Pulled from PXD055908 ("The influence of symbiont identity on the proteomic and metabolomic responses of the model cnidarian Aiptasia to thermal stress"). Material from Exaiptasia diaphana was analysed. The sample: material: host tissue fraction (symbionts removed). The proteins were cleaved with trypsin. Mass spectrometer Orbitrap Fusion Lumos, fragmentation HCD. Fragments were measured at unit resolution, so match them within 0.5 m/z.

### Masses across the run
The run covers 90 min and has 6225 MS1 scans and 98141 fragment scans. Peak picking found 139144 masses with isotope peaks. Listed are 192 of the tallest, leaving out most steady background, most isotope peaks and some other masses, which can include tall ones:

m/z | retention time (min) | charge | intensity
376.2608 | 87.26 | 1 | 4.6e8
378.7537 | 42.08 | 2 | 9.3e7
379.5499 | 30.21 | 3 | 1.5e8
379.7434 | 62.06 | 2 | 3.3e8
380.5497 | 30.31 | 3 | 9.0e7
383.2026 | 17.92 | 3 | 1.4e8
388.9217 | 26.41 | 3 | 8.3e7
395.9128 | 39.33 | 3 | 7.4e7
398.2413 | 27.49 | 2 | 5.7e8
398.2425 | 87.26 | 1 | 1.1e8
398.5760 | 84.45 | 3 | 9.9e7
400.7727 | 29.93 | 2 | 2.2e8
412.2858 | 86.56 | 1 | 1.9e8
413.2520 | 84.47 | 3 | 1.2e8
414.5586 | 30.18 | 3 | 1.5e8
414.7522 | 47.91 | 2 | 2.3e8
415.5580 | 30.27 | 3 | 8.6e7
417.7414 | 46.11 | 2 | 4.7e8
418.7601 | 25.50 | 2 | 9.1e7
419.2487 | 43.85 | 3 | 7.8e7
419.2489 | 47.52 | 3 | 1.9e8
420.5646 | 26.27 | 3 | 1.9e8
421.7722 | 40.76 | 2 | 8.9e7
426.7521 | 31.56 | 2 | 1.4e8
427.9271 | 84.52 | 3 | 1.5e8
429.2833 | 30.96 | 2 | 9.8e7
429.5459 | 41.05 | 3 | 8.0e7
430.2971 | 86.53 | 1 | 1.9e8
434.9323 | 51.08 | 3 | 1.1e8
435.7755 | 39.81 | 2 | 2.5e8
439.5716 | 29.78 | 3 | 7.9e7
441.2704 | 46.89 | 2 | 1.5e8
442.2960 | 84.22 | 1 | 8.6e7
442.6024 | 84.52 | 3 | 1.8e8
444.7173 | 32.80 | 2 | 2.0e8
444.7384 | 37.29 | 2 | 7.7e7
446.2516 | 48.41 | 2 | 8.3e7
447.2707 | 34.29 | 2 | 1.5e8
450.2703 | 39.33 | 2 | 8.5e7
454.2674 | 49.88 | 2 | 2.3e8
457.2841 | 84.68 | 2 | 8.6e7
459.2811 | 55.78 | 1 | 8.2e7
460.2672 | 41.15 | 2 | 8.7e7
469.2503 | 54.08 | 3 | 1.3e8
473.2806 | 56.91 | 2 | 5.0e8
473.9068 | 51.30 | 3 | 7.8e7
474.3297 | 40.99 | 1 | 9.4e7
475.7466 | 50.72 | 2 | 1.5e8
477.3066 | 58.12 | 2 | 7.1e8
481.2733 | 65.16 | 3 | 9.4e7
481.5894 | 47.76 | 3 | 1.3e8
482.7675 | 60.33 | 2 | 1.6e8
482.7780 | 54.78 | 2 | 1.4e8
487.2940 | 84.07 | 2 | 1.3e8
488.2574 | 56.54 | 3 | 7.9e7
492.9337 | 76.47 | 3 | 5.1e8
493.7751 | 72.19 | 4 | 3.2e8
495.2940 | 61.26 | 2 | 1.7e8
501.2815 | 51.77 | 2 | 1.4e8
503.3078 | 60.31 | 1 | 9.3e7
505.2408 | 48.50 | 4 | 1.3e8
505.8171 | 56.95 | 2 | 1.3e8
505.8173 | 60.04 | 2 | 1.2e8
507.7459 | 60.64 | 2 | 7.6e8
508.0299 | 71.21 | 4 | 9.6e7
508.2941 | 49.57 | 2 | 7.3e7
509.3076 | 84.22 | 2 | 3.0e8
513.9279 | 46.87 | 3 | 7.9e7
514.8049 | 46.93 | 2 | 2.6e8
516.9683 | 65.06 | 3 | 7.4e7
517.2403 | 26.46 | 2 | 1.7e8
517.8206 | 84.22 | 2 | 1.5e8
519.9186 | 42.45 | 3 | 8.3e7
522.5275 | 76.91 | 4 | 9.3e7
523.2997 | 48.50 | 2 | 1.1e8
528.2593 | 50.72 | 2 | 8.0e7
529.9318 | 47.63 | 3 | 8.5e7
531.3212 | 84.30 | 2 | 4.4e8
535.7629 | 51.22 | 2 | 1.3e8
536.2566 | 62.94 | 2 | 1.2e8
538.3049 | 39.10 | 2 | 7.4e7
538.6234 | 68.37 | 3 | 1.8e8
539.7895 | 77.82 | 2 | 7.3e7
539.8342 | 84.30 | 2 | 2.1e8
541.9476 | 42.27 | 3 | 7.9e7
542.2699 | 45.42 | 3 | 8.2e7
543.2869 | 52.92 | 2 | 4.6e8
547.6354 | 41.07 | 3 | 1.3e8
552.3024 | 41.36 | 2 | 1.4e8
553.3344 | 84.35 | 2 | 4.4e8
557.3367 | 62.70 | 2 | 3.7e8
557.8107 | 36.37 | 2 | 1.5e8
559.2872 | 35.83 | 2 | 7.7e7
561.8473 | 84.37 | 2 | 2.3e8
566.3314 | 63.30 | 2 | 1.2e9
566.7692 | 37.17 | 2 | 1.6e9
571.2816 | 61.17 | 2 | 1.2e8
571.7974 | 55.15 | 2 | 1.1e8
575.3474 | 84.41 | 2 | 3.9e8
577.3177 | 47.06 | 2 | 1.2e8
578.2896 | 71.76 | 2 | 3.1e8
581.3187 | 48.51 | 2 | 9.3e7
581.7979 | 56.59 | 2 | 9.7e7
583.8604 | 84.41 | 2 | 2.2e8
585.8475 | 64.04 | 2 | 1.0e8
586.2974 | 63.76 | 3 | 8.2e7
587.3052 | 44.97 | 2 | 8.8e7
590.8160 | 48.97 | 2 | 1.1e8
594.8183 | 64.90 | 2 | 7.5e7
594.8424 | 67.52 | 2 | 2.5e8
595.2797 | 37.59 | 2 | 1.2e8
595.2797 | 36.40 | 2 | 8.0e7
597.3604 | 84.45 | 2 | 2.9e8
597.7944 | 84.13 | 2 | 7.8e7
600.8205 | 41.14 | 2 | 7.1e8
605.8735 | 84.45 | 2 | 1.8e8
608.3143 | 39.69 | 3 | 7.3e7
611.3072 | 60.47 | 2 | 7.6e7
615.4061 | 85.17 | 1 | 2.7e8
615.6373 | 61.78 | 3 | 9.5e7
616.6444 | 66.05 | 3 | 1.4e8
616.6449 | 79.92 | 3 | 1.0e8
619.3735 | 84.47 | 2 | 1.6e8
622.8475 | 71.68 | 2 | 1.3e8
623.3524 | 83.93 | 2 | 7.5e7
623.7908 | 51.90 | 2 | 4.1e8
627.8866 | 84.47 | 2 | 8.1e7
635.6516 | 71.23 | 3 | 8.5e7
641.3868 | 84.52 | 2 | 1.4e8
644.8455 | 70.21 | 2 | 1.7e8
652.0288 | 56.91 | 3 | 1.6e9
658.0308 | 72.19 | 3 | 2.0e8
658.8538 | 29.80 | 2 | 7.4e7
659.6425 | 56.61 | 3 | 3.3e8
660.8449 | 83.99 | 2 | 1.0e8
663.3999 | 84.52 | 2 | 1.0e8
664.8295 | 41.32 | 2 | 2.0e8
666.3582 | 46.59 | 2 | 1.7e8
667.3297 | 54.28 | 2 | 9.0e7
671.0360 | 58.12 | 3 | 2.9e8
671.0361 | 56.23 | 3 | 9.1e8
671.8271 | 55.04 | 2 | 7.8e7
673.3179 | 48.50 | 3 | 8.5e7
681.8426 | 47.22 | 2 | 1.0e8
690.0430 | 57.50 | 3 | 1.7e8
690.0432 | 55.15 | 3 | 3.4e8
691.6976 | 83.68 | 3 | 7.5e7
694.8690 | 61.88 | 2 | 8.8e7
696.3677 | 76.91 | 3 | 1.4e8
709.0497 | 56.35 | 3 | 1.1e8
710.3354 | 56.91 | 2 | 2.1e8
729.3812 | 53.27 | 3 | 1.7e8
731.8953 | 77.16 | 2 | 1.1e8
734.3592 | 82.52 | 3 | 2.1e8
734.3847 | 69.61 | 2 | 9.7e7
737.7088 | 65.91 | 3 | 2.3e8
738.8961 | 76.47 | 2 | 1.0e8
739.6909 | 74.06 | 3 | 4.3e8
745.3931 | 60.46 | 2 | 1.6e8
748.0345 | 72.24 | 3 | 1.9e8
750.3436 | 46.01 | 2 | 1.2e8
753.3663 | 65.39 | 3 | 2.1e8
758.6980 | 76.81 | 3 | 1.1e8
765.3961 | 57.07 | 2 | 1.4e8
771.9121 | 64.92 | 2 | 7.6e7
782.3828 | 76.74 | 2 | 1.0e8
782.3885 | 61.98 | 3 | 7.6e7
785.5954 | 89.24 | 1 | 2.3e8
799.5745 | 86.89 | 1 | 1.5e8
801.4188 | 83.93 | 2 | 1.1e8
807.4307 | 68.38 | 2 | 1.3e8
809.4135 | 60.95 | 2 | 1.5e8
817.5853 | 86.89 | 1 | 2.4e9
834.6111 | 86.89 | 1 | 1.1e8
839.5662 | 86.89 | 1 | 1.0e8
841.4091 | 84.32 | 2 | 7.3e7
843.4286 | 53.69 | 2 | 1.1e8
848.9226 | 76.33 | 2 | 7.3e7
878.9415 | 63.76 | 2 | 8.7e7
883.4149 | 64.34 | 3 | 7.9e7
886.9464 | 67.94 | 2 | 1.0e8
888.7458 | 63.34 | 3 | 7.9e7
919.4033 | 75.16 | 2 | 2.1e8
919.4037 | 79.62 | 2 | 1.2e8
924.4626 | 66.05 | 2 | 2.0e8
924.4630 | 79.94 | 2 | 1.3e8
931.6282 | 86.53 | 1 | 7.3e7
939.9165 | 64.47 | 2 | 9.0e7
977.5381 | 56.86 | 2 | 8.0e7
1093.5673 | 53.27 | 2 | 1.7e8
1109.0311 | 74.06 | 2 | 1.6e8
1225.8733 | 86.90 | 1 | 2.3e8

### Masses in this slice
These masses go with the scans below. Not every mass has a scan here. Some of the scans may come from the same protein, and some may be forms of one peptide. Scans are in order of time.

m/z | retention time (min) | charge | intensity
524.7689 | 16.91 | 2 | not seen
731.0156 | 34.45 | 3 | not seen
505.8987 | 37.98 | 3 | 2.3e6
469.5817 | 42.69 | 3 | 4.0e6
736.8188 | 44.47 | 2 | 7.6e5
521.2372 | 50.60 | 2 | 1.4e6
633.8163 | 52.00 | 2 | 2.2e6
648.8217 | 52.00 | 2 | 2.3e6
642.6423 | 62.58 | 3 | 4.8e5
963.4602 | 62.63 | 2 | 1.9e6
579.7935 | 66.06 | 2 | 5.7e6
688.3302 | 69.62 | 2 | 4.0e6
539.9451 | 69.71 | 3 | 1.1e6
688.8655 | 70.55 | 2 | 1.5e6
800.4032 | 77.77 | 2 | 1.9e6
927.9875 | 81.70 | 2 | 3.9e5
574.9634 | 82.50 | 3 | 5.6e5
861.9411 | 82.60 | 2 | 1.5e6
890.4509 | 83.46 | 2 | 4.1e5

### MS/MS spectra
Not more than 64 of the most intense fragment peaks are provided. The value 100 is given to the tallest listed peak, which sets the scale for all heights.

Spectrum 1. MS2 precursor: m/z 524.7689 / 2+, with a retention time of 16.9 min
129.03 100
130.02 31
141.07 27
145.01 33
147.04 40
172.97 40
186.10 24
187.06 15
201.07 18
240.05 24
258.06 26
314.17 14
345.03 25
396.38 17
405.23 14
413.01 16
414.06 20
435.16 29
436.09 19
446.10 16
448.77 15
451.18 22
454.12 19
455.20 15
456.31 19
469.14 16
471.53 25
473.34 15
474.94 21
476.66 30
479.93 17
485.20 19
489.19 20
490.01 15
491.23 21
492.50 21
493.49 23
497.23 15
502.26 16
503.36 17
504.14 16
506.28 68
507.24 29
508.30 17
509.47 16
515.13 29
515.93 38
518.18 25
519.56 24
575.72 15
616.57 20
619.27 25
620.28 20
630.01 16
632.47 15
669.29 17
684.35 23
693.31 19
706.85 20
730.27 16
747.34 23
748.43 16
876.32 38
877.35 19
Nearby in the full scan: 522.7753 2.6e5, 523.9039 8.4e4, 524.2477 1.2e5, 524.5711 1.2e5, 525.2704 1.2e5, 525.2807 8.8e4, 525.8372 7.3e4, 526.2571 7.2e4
Matched peaks:
  147.04 y1 +K
  435.16 y5
  506.28 y6 +A
  619.27 y7 +I
  747.34 y8 +Q
  876.32 y9 +E
  172.97 b2 +TA
  129.03 y1-H2O
  186.10 y2-H2O
  489.19 y6-NH3
  730.27 y8-NH3
  413.01 b4-NH3
  145.01 a2
  515.93 precursor-H2O++
  507.24 y6 13C
  877.35 y9 13C
Candidate: TAEQIASSGGK
Assignment confidence: 0.99
Other possibilities: none
Protein: Uncharacterized protein (A0A913XL69)

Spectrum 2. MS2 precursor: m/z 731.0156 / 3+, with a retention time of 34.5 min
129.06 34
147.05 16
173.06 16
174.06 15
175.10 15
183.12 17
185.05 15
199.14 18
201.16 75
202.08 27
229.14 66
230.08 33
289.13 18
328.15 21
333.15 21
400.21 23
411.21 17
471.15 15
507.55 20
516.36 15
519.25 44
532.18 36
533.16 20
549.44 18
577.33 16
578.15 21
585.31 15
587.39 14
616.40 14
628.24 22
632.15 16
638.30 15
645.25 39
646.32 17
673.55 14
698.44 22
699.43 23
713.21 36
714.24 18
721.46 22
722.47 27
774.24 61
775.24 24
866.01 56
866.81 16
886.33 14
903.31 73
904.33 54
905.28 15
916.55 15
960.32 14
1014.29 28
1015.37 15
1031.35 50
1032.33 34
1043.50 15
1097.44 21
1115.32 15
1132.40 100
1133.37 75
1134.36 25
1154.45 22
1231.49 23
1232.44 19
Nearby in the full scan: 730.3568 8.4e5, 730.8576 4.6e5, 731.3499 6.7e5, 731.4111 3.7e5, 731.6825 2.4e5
Matched peaks:
  147.05 y1 +K
  519.25 y5
  713.21 y6 +H[Carbamidomethyl]
  1097.44 y10
  549.44 y10++
  1154.45 y11 +G
  774.24 y14++ +YQT
  516.36 y14+++
  866.01 y16++ +PS
  916.55 y17++ +T
  645.25 b7
  632.15 b13++
  129.06 y1-H2O
  400.21 y4-H2O
  185.05 b2-NH3
  587.39 b12-H2O++
  673.55 b14-H2O++
  628.24 y12++ or b7-NH3
  646.32 b7 13C
  714.24 y6 13C
Candidate: NSGTTPSYQTGPATDH[Carbamidomethyl]TLGTK
Assignment confidence: 0.65
Other possibilities: NSGTTPSYQTGPATD[Carbamidomethyl]HTLGTK, 0.05; something else, 0.30
Too few site-determining ions to place the modification firmly.
Protein: MAM domain-containing protein (A0A913XHK4), if the peptide is right

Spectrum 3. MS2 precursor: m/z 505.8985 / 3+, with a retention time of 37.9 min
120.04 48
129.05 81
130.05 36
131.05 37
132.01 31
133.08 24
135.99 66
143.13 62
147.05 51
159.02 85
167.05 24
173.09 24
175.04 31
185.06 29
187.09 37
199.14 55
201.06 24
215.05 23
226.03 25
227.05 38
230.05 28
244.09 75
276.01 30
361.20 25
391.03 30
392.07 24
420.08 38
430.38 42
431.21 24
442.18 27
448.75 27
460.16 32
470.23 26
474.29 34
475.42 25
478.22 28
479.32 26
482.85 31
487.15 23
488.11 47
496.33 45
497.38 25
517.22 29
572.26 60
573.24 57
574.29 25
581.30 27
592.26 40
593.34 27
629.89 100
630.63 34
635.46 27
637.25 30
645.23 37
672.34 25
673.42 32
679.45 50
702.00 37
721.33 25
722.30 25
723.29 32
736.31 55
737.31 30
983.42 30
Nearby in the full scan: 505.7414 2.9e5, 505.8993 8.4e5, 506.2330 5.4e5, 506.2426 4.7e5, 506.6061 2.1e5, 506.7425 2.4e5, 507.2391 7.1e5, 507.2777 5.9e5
Matched peaks:
  147.05 y1 +K
  244.09 y2 +P
  592.26 y5 +GKY
  721.33 y6 +E
  361.20 y6++
  983.42 y8 +DF
  572.26 y9++ +C[Carbamidomethyl]
  629.89 y10++ +D
  679.45 y11++ +V
  723.29 y12++ +S
  159.02 b2 +AS
  637.25 b11++
  129.05 y1-H2O
  226.03 y2-H2O
  517.22 y4-H2O
  131.05 a2
  230.05 a3
  120.04 imm(F)
  135.99 imm(Y)
Candidate: ASVDC[Carbamidomethyl]DFEGKYPK
Assignment confidence: 0.99
Other possibilities: none
Protein: MAM domain-containing protein (A0A913XHK4)

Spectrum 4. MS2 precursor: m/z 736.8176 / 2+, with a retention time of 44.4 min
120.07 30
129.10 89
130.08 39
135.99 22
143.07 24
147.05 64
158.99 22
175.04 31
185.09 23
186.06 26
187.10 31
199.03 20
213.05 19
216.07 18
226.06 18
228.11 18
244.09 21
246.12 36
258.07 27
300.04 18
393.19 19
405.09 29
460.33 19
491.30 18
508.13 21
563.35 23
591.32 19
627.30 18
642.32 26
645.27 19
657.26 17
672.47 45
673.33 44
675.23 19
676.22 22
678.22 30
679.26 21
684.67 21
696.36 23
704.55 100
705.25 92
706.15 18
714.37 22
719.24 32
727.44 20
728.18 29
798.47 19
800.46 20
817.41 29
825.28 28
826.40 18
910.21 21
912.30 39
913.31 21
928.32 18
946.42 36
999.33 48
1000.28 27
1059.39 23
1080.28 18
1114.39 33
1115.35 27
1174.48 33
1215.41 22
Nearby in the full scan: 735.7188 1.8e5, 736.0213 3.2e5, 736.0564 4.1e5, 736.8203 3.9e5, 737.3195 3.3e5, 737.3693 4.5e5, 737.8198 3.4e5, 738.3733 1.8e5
Matched peaks:
  175.04 y1 +R
  405.09 y3 +TE
  678.22 y5 +C[Carbamidomethyl]I
  825.28 y6 +F
  912.30 y7 +S
  999.33 y8 +S
  1114.39 y9 +D
  1215.41 y10 +T
  129.10 b2 +AG
  258.07 b3 +E
  120.07 imm(F)
  826.40 y6 13C
  913.31 y7 13C
  1000.28 y8 13C
  1115.35 y9 13C
Candidate: AGETDSSFC[Carbamidomethyl]ITER
Assignment confidence: 0.90
Other possibilities: none
Protein: Uncharacterized protein (A0A913YJ63)

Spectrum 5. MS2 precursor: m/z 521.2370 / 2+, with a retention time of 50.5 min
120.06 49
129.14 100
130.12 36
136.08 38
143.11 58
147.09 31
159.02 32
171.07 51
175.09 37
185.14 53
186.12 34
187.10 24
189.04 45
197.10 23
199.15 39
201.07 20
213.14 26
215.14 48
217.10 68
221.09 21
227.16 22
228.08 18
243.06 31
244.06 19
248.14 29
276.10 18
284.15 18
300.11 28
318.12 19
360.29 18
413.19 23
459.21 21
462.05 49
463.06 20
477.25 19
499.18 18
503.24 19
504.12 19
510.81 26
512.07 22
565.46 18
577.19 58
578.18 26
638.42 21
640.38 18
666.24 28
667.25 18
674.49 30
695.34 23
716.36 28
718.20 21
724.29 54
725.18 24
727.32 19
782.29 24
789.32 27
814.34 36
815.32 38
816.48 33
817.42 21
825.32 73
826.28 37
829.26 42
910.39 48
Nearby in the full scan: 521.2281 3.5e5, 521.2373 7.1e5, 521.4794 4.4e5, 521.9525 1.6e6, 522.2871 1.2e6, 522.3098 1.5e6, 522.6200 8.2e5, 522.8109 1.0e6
Matched peaks:
  175.09 y1 +R
  276.10 y2 +T
  462.05 y3 +W
  577.19 y4 +D
  724.29 y5 +F
  825.32 y6 +T
  413.19 y6++
  217.10 b2 +TD
  318.12 b3 +T
  300.11 b3-H2O
  189.04 a2
  512.07 precursor-H2O++
  120.06 imm(F)
  159.02 imm(W)
  463.06 y3 13C
  578.18 y4 13C
  725.18 y5 13C
  826.28 y6 13C
Candidate: TDTFDWTR
Assignment confidence: 0.99
Other possibilities: none
Protein: MAM domain-containing protein (A0A913XHK4)

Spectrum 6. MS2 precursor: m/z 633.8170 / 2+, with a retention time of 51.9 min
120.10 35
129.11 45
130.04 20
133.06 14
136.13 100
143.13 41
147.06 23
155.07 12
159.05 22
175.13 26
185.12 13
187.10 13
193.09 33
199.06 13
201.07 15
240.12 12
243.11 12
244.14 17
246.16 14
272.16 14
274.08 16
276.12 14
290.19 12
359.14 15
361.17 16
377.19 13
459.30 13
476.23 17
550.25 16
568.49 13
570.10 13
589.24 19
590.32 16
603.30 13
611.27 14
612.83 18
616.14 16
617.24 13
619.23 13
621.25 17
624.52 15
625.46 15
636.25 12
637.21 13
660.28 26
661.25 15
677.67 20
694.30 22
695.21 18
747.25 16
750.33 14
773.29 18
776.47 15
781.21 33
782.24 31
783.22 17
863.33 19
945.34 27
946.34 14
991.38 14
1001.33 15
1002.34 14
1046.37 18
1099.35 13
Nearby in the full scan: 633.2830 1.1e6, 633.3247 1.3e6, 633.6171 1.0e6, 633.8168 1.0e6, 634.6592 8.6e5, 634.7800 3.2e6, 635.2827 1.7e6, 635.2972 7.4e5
Matched peaks:
  147.06 y1 +K
  246.16 y2 +V
  476.23 y4 +DD
  589.24 y5 +I
  945.34 y9
  1046.37 y10 +T
  129.11 y1-H2O
  193.09 a2
  361.17 y3 or b4-H2O
  660.28 y6 or b7-H2O
  773.29 y7 or b8-H2O
  136.13 imm(Y)
  946.34 y9 13C
Candidate: GYTGDIAIDDVK
Assignment confidence: 0.99
Other possibilities: none
Protein: MAM domain-containing protein (A0A913XHK4)

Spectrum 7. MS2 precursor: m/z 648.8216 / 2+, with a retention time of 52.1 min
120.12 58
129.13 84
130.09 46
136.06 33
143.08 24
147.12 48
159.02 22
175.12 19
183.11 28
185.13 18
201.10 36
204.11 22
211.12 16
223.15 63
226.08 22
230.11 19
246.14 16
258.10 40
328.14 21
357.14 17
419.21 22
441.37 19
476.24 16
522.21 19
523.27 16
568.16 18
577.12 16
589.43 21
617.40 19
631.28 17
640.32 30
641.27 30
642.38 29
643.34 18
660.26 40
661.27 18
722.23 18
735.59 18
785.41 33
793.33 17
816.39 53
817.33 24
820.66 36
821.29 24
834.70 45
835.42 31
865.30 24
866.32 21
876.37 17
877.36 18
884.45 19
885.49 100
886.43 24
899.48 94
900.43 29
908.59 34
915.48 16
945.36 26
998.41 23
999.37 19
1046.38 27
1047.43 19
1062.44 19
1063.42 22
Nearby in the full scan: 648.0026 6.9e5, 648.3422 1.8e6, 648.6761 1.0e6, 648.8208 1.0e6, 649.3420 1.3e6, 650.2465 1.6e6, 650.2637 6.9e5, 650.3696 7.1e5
Matched peaks:
  147.12 y1 +K
  246.14 y2 +V
  476.24 y4 +DD
  589.43 y5 +I
  660.26 y6 +A
  945.36 y9 +GDI
  1046.38 y10 +T
  821.29 b8
  129.13 y1-H2O
  223.15 a2
  136.06 imm(Y)
  661.27 y6 13C
  1047.43 y10 13C
Candidate: SYTGDIAIDDVK
Assignment confidence: 0.99
Other possibilities: none
Protein: MAM domain-containing protein (A0A913XHK4)

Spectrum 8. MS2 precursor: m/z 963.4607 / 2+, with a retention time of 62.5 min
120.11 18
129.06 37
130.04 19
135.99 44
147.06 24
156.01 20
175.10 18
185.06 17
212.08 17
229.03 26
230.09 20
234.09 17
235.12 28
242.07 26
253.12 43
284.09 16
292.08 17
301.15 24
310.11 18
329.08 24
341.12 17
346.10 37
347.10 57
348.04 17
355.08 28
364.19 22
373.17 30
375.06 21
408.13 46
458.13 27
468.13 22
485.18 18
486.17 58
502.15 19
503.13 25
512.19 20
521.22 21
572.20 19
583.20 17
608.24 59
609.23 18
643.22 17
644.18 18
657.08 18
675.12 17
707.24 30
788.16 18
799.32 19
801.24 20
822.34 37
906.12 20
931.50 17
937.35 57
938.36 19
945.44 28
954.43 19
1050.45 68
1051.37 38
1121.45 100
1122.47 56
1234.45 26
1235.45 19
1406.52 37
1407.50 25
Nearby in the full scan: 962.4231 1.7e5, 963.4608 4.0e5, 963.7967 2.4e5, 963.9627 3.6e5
Matched peaks:
  147.06 y1 +K
  234.09 y2 +S
  408.13 y4 +SS
  521.22 y5 +I
  608.24 y6 +S
  707.24 y7 +V
  822.34 y8 +D
  937.35 y9 +D
  1050.45 y10 +L
  1121.45 y11 +A
  1234.45 y12 +I
  1406.52 y14 +GD
  229.03 b3 +GNG
  129.06 y1-H2O
  212.08 b3-NH3
  375.06 b4-NH3
  502.15 b5-H2O
  503.13 b5-NH3
  675.12 b7-NH3
  788.16 b8-NH3
  954.43 precursor-H2O++
  135.99 imm(Y)
  609.23 y6 13C
  938.36 y9 13C
  1051.37 y10 13C
  1122.47 y11 13C
  1235.45 y12 13C
  1407.50 y14 13C
Candidate: GNGYQGDIALDDVSISSSK
Assignment confidence: 0.99
Other possibilities: none
Protein: MAM domain-containing protein (A0A913XHK4)

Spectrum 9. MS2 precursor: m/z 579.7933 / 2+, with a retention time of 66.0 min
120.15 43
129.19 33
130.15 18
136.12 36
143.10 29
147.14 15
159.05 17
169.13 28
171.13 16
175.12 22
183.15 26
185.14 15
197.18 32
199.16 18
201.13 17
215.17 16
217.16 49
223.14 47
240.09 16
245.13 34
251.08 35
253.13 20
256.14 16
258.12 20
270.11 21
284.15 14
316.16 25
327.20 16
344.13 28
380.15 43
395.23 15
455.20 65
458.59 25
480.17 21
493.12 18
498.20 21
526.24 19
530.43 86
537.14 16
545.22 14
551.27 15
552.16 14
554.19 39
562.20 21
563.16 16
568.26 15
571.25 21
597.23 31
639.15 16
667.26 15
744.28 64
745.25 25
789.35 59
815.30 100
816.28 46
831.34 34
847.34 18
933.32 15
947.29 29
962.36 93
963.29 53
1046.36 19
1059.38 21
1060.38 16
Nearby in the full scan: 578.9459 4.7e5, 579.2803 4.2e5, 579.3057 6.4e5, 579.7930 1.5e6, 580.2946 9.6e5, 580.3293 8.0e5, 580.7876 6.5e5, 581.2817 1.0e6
Matched peaks:
  175.12 y1 +R
  498.20 y3 +C[Carbamidomethyl]Y
  597.23 y4 +V
  744.28 y5 +F
  815.30 y6 +A
  962.36 y7 +F
  1059.38 y8 +P
  530.43 y8++
  197.18 b2 +VP
  344.13 b3 +F
  562.20 b5 +AF
  480.17 y3-H2O
  169.13 a2
  316.16 a3
  120.15 imm(F)
  136.12 imm(Y)
  745.25 y5 13C
  816.28 y6 13C
  963.29 y7 13C
  1060.38 y8 13C
Candidate: VPFAFVC[Carbamidomethyl]YR
Assignment confidence: 0.99
Other possibilities: none
Protein: Uncharacterized protein (A0A913XL69)

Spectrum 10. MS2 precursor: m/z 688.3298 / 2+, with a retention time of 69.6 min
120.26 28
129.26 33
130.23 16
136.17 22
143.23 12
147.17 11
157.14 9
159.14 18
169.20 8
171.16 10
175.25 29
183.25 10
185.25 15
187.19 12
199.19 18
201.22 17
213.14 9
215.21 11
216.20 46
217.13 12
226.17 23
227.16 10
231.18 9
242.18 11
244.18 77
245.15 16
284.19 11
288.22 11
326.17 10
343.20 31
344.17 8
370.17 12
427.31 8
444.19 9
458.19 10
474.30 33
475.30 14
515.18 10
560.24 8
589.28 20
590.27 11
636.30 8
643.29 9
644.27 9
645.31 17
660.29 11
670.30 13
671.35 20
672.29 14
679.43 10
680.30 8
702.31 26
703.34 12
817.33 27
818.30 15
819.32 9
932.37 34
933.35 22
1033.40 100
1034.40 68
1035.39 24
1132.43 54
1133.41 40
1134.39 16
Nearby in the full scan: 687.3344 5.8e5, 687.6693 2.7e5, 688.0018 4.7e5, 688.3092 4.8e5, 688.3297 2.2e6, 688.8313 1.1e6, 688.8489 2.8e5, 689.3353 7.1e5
Matched peaks:
  175.25 y1 +R
  288.22 y2 +I
  474.30 y3 +W
  589.28 y4 +D
  702.31 y5 +I
  817.33 y6 +D
  932.37 y7 +D
  1033.40 y8 +T
  1132.43 y9 +V
  244.18 b2 +NE
  343.20 b3 +V
  444.19 b4 +T
  157.14 y1-H2O
  226.17 b2-H2O
  326.17 b3-NH3
  216.20 a2
  679.43 precursor-H2O++
  159.14 imm(W)
  475.30 y3 13C
  703.34 y5 13C
  818.30 y6 13C
  933.35 y7 13C
  1034.40 y8 13C
  1133.41 y9 13C
Candidate: NEVTDDIDWIR
Assignment confidence: 0.99
Other possibilities: none
Protein: MAM domain-containing protein (A0A913XHK4)

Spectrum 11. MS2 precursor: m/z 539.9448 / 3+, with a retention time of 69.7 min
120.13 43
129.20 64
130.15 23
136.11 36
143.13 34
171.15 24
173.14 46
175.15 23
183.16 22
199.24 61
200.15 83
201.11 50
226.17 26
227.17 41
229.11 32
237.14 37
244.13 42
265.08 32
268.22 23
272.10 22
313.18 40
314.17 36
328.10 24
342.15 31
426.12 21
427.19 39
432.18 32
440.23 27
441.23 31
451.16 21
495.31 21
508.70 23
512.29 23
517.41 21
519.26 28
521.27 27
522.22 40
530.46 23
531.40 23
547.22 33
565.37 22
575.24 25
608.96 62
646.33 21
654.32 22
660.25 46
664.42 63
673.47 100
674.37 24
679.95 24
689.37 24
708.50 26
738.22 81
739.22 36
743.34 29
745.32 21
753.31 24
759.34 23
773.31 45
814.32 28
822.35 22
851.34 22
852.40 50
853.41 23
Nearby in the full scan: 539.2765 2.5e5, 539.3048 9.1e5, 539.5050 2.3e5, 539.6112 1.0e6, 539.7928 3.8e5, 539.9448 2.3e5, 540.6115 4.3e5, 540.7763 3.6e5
Matched peaks:
  175.15 y1 +R
  432.18 y3 +QE
  547.22 y4 +D
  660.25 y5 +L
  773.31 y6 +L
  451.16 y7++ +K
  508.70 y8++ +D
  565.37 y9++ +L
  608.96 y10++ +S
  673.47 y11++ +E
  173.14 b2 +DG
  272.10 b3 +V
  244.13 a3
Candidate: DGVESLDKLLDQER isolated at M+1
Assignment confidence: 0.99
Other possibilities: none
Protein: Uncharacterized protein (A0A913XL69)

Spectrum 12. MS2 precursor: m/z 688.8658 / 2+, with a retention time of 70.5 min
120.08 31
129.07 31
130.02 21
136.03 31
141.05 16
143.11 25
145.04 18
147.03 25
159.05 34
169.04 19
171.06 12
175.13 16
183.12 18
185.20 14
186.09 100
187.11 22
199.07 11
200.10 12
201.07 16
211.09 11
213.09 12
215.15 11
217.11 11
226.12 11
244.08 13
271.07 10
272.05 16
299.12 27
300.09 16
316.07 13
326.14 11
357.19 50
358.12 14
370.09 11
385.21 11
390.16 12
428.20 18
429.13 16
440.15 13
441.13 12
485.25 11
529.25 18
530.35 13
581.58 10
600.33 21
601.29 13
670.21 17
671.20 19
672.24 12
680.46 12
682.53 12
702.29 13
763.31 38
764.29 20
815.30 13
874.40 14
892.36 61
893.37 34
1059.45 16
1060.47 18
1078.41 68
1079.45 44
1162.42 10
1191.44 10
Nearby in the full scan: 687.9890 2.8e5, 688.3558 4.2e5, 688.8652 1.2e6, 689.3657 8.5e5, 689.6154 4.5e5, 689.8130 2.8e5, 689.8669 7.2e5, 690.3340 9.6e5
Matched peaks:
  147.03 y1 +K
  357.19 y3 +PI
  428.20 y4 +A
  529.25 y5 +T
  600.33 y6 +A
  763.31 y7 +Y
  892.36 y8 +E
  1078.41 y9 +W
  1191.44 y10 +I
  186.09 b2 +AN
  299.12 b3 +I
  485.25 b4 +W
  129.07 y1-H2O
  874.40 y8-H2O
  1060.47 y9-H2O
  169.04 b2-NH3
  271.07 a3
  136.03 imm(Y)
  159.05 imm(W)
  358.12 y3 13C
  764.29 y7 13C
  893.37 y8 13C
  1079.45 y9 13C
Candidate: ANIWEYATAPIK
Assignment confidence: 0.99
Other possibilities: none
Protein: MAM domain-containing protein (A0A913XHK4)

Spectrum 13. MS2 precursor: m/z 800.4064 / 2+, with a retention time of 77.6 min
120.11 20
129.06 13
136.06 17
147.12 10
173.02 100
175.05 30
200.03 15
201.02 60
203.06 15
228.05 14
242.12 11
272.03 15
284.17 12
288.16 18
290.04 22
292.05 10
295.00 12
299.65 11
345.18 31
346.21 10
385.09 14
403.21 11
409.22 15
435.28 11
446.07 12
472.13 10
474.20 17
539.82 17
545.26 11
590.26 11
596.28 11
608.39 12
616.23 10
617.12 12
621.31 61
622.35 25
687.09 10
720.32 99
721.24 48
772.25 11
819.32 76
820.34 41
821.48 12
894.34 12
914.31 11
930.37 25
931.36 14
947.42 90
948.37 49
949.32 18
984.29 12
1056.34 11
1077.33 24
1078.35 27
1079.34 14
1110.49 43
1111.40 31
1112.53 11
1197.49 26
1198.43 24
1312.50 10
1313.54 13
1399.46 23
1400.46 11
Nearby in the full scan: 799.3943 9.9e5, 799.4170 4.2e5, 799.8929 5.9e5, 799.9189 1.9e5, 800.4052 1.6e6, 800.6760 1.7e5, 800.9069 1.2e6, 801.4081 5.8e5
Matched peaks:
  175.05 y1 +R
  345.18 y3 +GI
  474.20 y4 +E
  621.31 y5 +F
  720.32 y6 +V
  819.32 y7 +V
  947.42 y8 +Q
  1110.49 y9 +Y
  1197.49 y10 +S
  1399.46 y12 +SD
  201.02 b2 +SL
  403.21 b4 +SD
  930.37 y8-NH3
  385.09 b4-H2O
  472.13 b5-H2O
  173.02 a2
  288.16 y2 or b3
  1312.50 b12 or y11
  120.11 imm(F)
  136.06 imm(Y)
  622.35 y5 13C
  721.24 y6 13C
  820.34 y7 13C
  931.36 y8-NH3 13C
  948.37 y8 13C
  1111.40 y9 13C
  1198.43 y10 13C
  1400.46 y12 13C
Candidate: SLSDSYQVVFEGIR
Assignment confidence: 0.99
Other possibilities: none
Protein: MAM domain-containing protein (A0A913XHK4)

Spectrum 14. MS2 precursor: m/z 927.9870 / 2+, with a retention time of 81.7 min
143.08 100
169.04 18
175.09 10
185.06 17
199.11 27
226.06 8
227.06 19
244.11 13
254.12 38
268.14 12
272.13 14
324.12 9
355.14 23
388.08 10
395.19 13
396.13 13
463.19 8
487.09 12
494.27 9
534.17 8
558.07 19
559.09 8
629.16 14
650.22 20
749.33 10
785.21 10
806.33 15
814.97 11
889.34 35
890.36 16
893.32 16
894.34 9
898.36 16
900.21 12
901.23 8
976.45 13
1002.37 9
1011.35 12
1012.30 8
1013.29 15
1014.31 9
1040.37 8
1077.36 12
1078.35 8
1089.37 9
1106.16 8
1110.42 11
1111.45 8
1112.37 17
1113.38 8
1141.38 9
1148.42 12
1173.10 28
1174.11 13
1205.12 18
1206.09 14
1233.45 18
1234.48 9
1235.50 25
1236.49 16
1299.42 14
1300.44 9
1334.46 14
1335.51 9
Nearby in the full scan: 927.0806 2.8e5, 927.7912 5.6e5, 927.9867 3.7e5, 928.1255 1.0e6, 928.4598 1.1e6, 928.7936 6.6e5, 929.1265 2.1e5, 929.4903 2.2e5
Matched peaks:
  463.19 y4
  889.34 y8
  1002.37 y9 +L
  1089.37 y10 +S
  1233.45 y12 +GS
  814.97 y16++
  227.06 b2 +[Acetyl]-AL
  324.12 b3 +P
  395.19 b4 +A
  494.27 b5 +V
  749.33 b8-NH3
  199.11 a2
  890.36 y8 13C
  1234.48 y12 13C
Candidate: [Acetyl]-ALPAVQGSSLPESIC[Carbamidomethyl]GVK
Assignment confidence: 0.98
Other possibilities: none
Protein: Serine protease (A0A913Y9M2)

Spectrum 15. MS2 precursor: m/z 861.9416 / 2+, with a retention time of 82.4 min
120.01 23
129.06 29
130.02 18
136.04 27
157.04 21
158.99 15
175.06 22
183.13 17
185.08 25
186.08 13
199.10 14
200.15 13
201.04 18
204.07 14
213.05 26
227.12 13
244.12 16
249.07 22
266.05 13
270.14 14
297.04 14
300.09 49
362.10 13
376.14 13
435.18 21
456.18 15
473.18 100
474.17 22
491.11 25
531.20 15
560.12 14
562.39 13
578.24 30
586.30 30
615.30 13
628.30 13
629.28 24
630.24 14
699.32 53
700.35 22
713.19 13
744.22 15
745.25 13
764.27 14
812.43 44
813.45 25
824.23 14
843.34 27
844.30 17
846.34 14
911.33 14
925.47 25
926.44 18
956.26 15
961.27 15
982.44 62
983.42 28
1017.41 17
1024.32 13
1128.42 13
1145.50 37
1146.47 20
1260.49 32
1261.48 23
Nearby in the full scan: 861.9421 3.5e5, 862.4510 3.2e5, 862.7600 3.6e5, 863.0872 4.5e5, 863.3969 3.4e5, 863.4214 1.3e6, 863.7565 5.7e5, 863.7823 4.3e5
Matched peaks:
  175.06 y1 +R
  376.14 y4 +GSG
  473.18 y5 +P
  586.30 y6 +L
  699.32 y7 +L
  812.43 y8 +I
  925.47 y9 +L
  982.44 y10 +G
  1145.50 y11 +Y
  1260.49 y12 +D
  185.08 b2 +SP
  300.09 b3 +D
  578.24 b5 +YD
  911.33 b8 +YGL
  1024.32 b9 +I
  456.18 y5-NH3
  560.12 b5-H2O
  435.18 a4
  713.19 a6
  157.04 a2 or y1-H2O
  136.04 imm(Y)
  474.17 y5 13C
  700.35 y7 13C
  813.45 y8 13C
  926.44 y9 13C
  983.42 y10 13C
  1146.47 y11 13C
  1261.48 y12 13C
Candidate: SPDYDYGLILLPGSGR
Assignment confidence: 0.99
Other possibilities: none
Protein: Serine protease (A0A913Y9M2)

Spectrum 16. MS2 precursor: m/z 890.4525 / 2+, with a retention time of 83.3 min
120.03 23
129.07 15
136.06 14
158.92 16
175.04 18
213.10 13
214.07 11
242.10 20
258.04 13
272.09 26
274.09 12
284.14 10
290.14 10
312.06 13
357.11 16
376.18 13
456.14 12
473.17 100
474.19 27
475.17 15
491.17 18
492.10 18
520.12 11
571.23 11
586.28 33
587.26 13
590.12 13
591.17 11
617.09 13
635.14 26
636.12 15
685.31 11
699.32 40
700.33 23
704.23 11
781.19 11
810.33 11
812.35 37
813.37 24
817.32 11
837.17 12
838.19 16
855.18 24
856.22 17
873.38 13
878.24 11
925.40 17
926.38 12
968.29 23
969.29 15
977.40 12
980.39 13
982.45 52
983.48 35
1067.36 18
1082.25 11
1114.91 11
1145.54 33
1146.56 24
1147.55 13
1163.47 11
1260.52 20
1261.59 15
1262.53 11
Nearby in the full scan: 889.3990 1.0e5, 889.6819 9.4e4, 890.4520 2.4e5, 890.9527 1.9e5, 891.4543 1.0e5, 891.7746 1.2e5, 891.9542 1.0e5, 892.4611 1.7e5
Relative to scan 15, the neutral mass is about 57.02 Da heavier. Shared peaks include scan 15's y5, y6, y7, y8, y9, y10, y11 and y12. Shifted by that mass: that scan's b2 to 242.10, b3 to 357.11, b5 to 635.14, b8 to 968.29.
Matched peaks:
  175.04 y1 +R
  376.18 y4 +GSG
  473.17 y5 +P
  586.28 y6 +L
  699.32 y7 +L
  812.35 y8 +I
  925.40 y9 +L
  982.45 y10 +G
  1145.54 y11 +Y
  1260.52 y12 +D
  242.10 b2 +[Carbamidomethyl]-SP
  357.11 b3 +D
  520.12 b4 +Y
  635.14 b5 +D
  855.18 b7 +YG
  968.29 b8 +L
  456.14 y5-NH3
  617.09 b5-H2O
  837.17 b7-H2O
  136.06 imm(Y)
  474.19 y5 13C
  587.26 y6 13C
  700.33 y7 13C
  813.37 y8 13C
  856.22 b7 13C
  926.38 y9 13C
  969.29 b8 13C
  983.48 y10 13C
  1146.56 y11 13C
  1261.59 y12 13C
Candidate: [Carbamidomethyl]-SPDYDYGLILLPGSGR
Assignment confidence: 0.70
Other possibilities: something else, 0.30
Protein: Serine protease (A0A913Y9M2), if the peptide is right

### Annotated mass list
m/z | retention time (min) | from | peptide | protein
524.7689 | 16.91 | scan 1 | TAEQIASSGGK | Uncharacterized protein (A0A913XL69)
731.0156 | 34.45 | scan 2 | NSGTTPSYQTGPATDH[Carbamidomethyl]TLGTK (uncertain) | MAM domain-containing protein (A0A913XHK4), if the peptide is right
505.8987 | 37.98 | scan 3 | ASVDC[Carbamidomethyl]DFEGKYPK | MAM domain-containing protein (A0A913XHK4)
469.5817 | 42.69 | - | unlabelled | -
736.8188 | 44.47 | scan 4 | AGETDSSFC[Carbamidomethyl]ITER | Uncharacterized protein (A0A913YJ63)
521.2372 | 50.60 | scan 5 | TDTFDWTR | MAM domain-containing protein (A0A913XHK4)
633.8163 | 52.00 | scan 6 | GYTGDIAIDDVK | MAM domain-containing protein (A0A913XHK4)
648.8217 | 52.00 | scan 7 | SYTGDIAIDDVK | MAM domain-containing protein (A0A913XHK4)
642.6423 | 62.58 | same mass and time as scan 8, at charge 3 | GNGYQGDIALDDVSISSSK | MAM domain-containing protein (A0A913XHK4)
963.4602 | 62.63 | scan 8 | GNGYQGDIALDDVSISSSK | MAM domain-containing protein (A0A913XHK4)
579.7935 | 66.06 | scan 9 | VPFAFVC[Carbamidomethyl]YR | Uncharacterized protein (A0A913XL69)
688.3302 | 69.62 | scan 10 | NEVTDDIDWIR | MAM domain-containing protein (A0A913XHK4)
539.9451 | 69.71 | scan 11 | DGVESLDKLLDQER isolated at M+1 | Uncharacterized protein (A0A913XL69)
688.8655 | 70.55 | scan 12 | ANIWEYATAPIK | MAM domain-containing protein (A0A913XHK4)
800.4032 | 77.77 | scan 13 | SLSDSYQVVFEGIR | MAM domain-containing protein (A0A913XHK4)
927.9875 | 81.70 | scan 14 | [Acetyl]-ALPAVQGSSLPESIC[Carbamidomethyl]GVK | Serine protease (A0A913Y9M2)
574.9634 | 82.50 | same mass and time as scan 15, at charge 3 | SPDYDYGLILLPGSGR | Serine protease (A0A913Y9M2)
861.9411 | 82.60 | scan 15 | SPDYDYGLILLPGSGR | Serine protease (A0A913Y9M2)
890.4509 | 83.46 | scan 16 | [Carbamidomethyl]-SPDYDYGLILLPGSGR (uncertain) | Serine protease (A0A913Y9M2), if the peptide is right

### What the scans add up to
- Scans 1, 9 and 11: 3 peptides of Uncharacterized protein (A0A913XL69). These scans cover residues 121-129, 144-157 and 227-237 of its 329 residues.
- Scans 3, 5, 6, 7, 8, 10, 12 and 13: 8 peptides of MAM domain-containing protein (A0A913XHK4). These scans cover residues 43-50, 335-346, 855-867, 1157-1170, 1358-1376, 1395-1405, 1526-1537 and 1662-1673 of its 1782 residues. Scan 2 may belong here too.
- Scans 14 and 15: 2 peptides of Serine protease (A0A913Y9M2). These scans cover residues 2-19 and 111-126 of its 403 residues. Scan 16 may belong here too.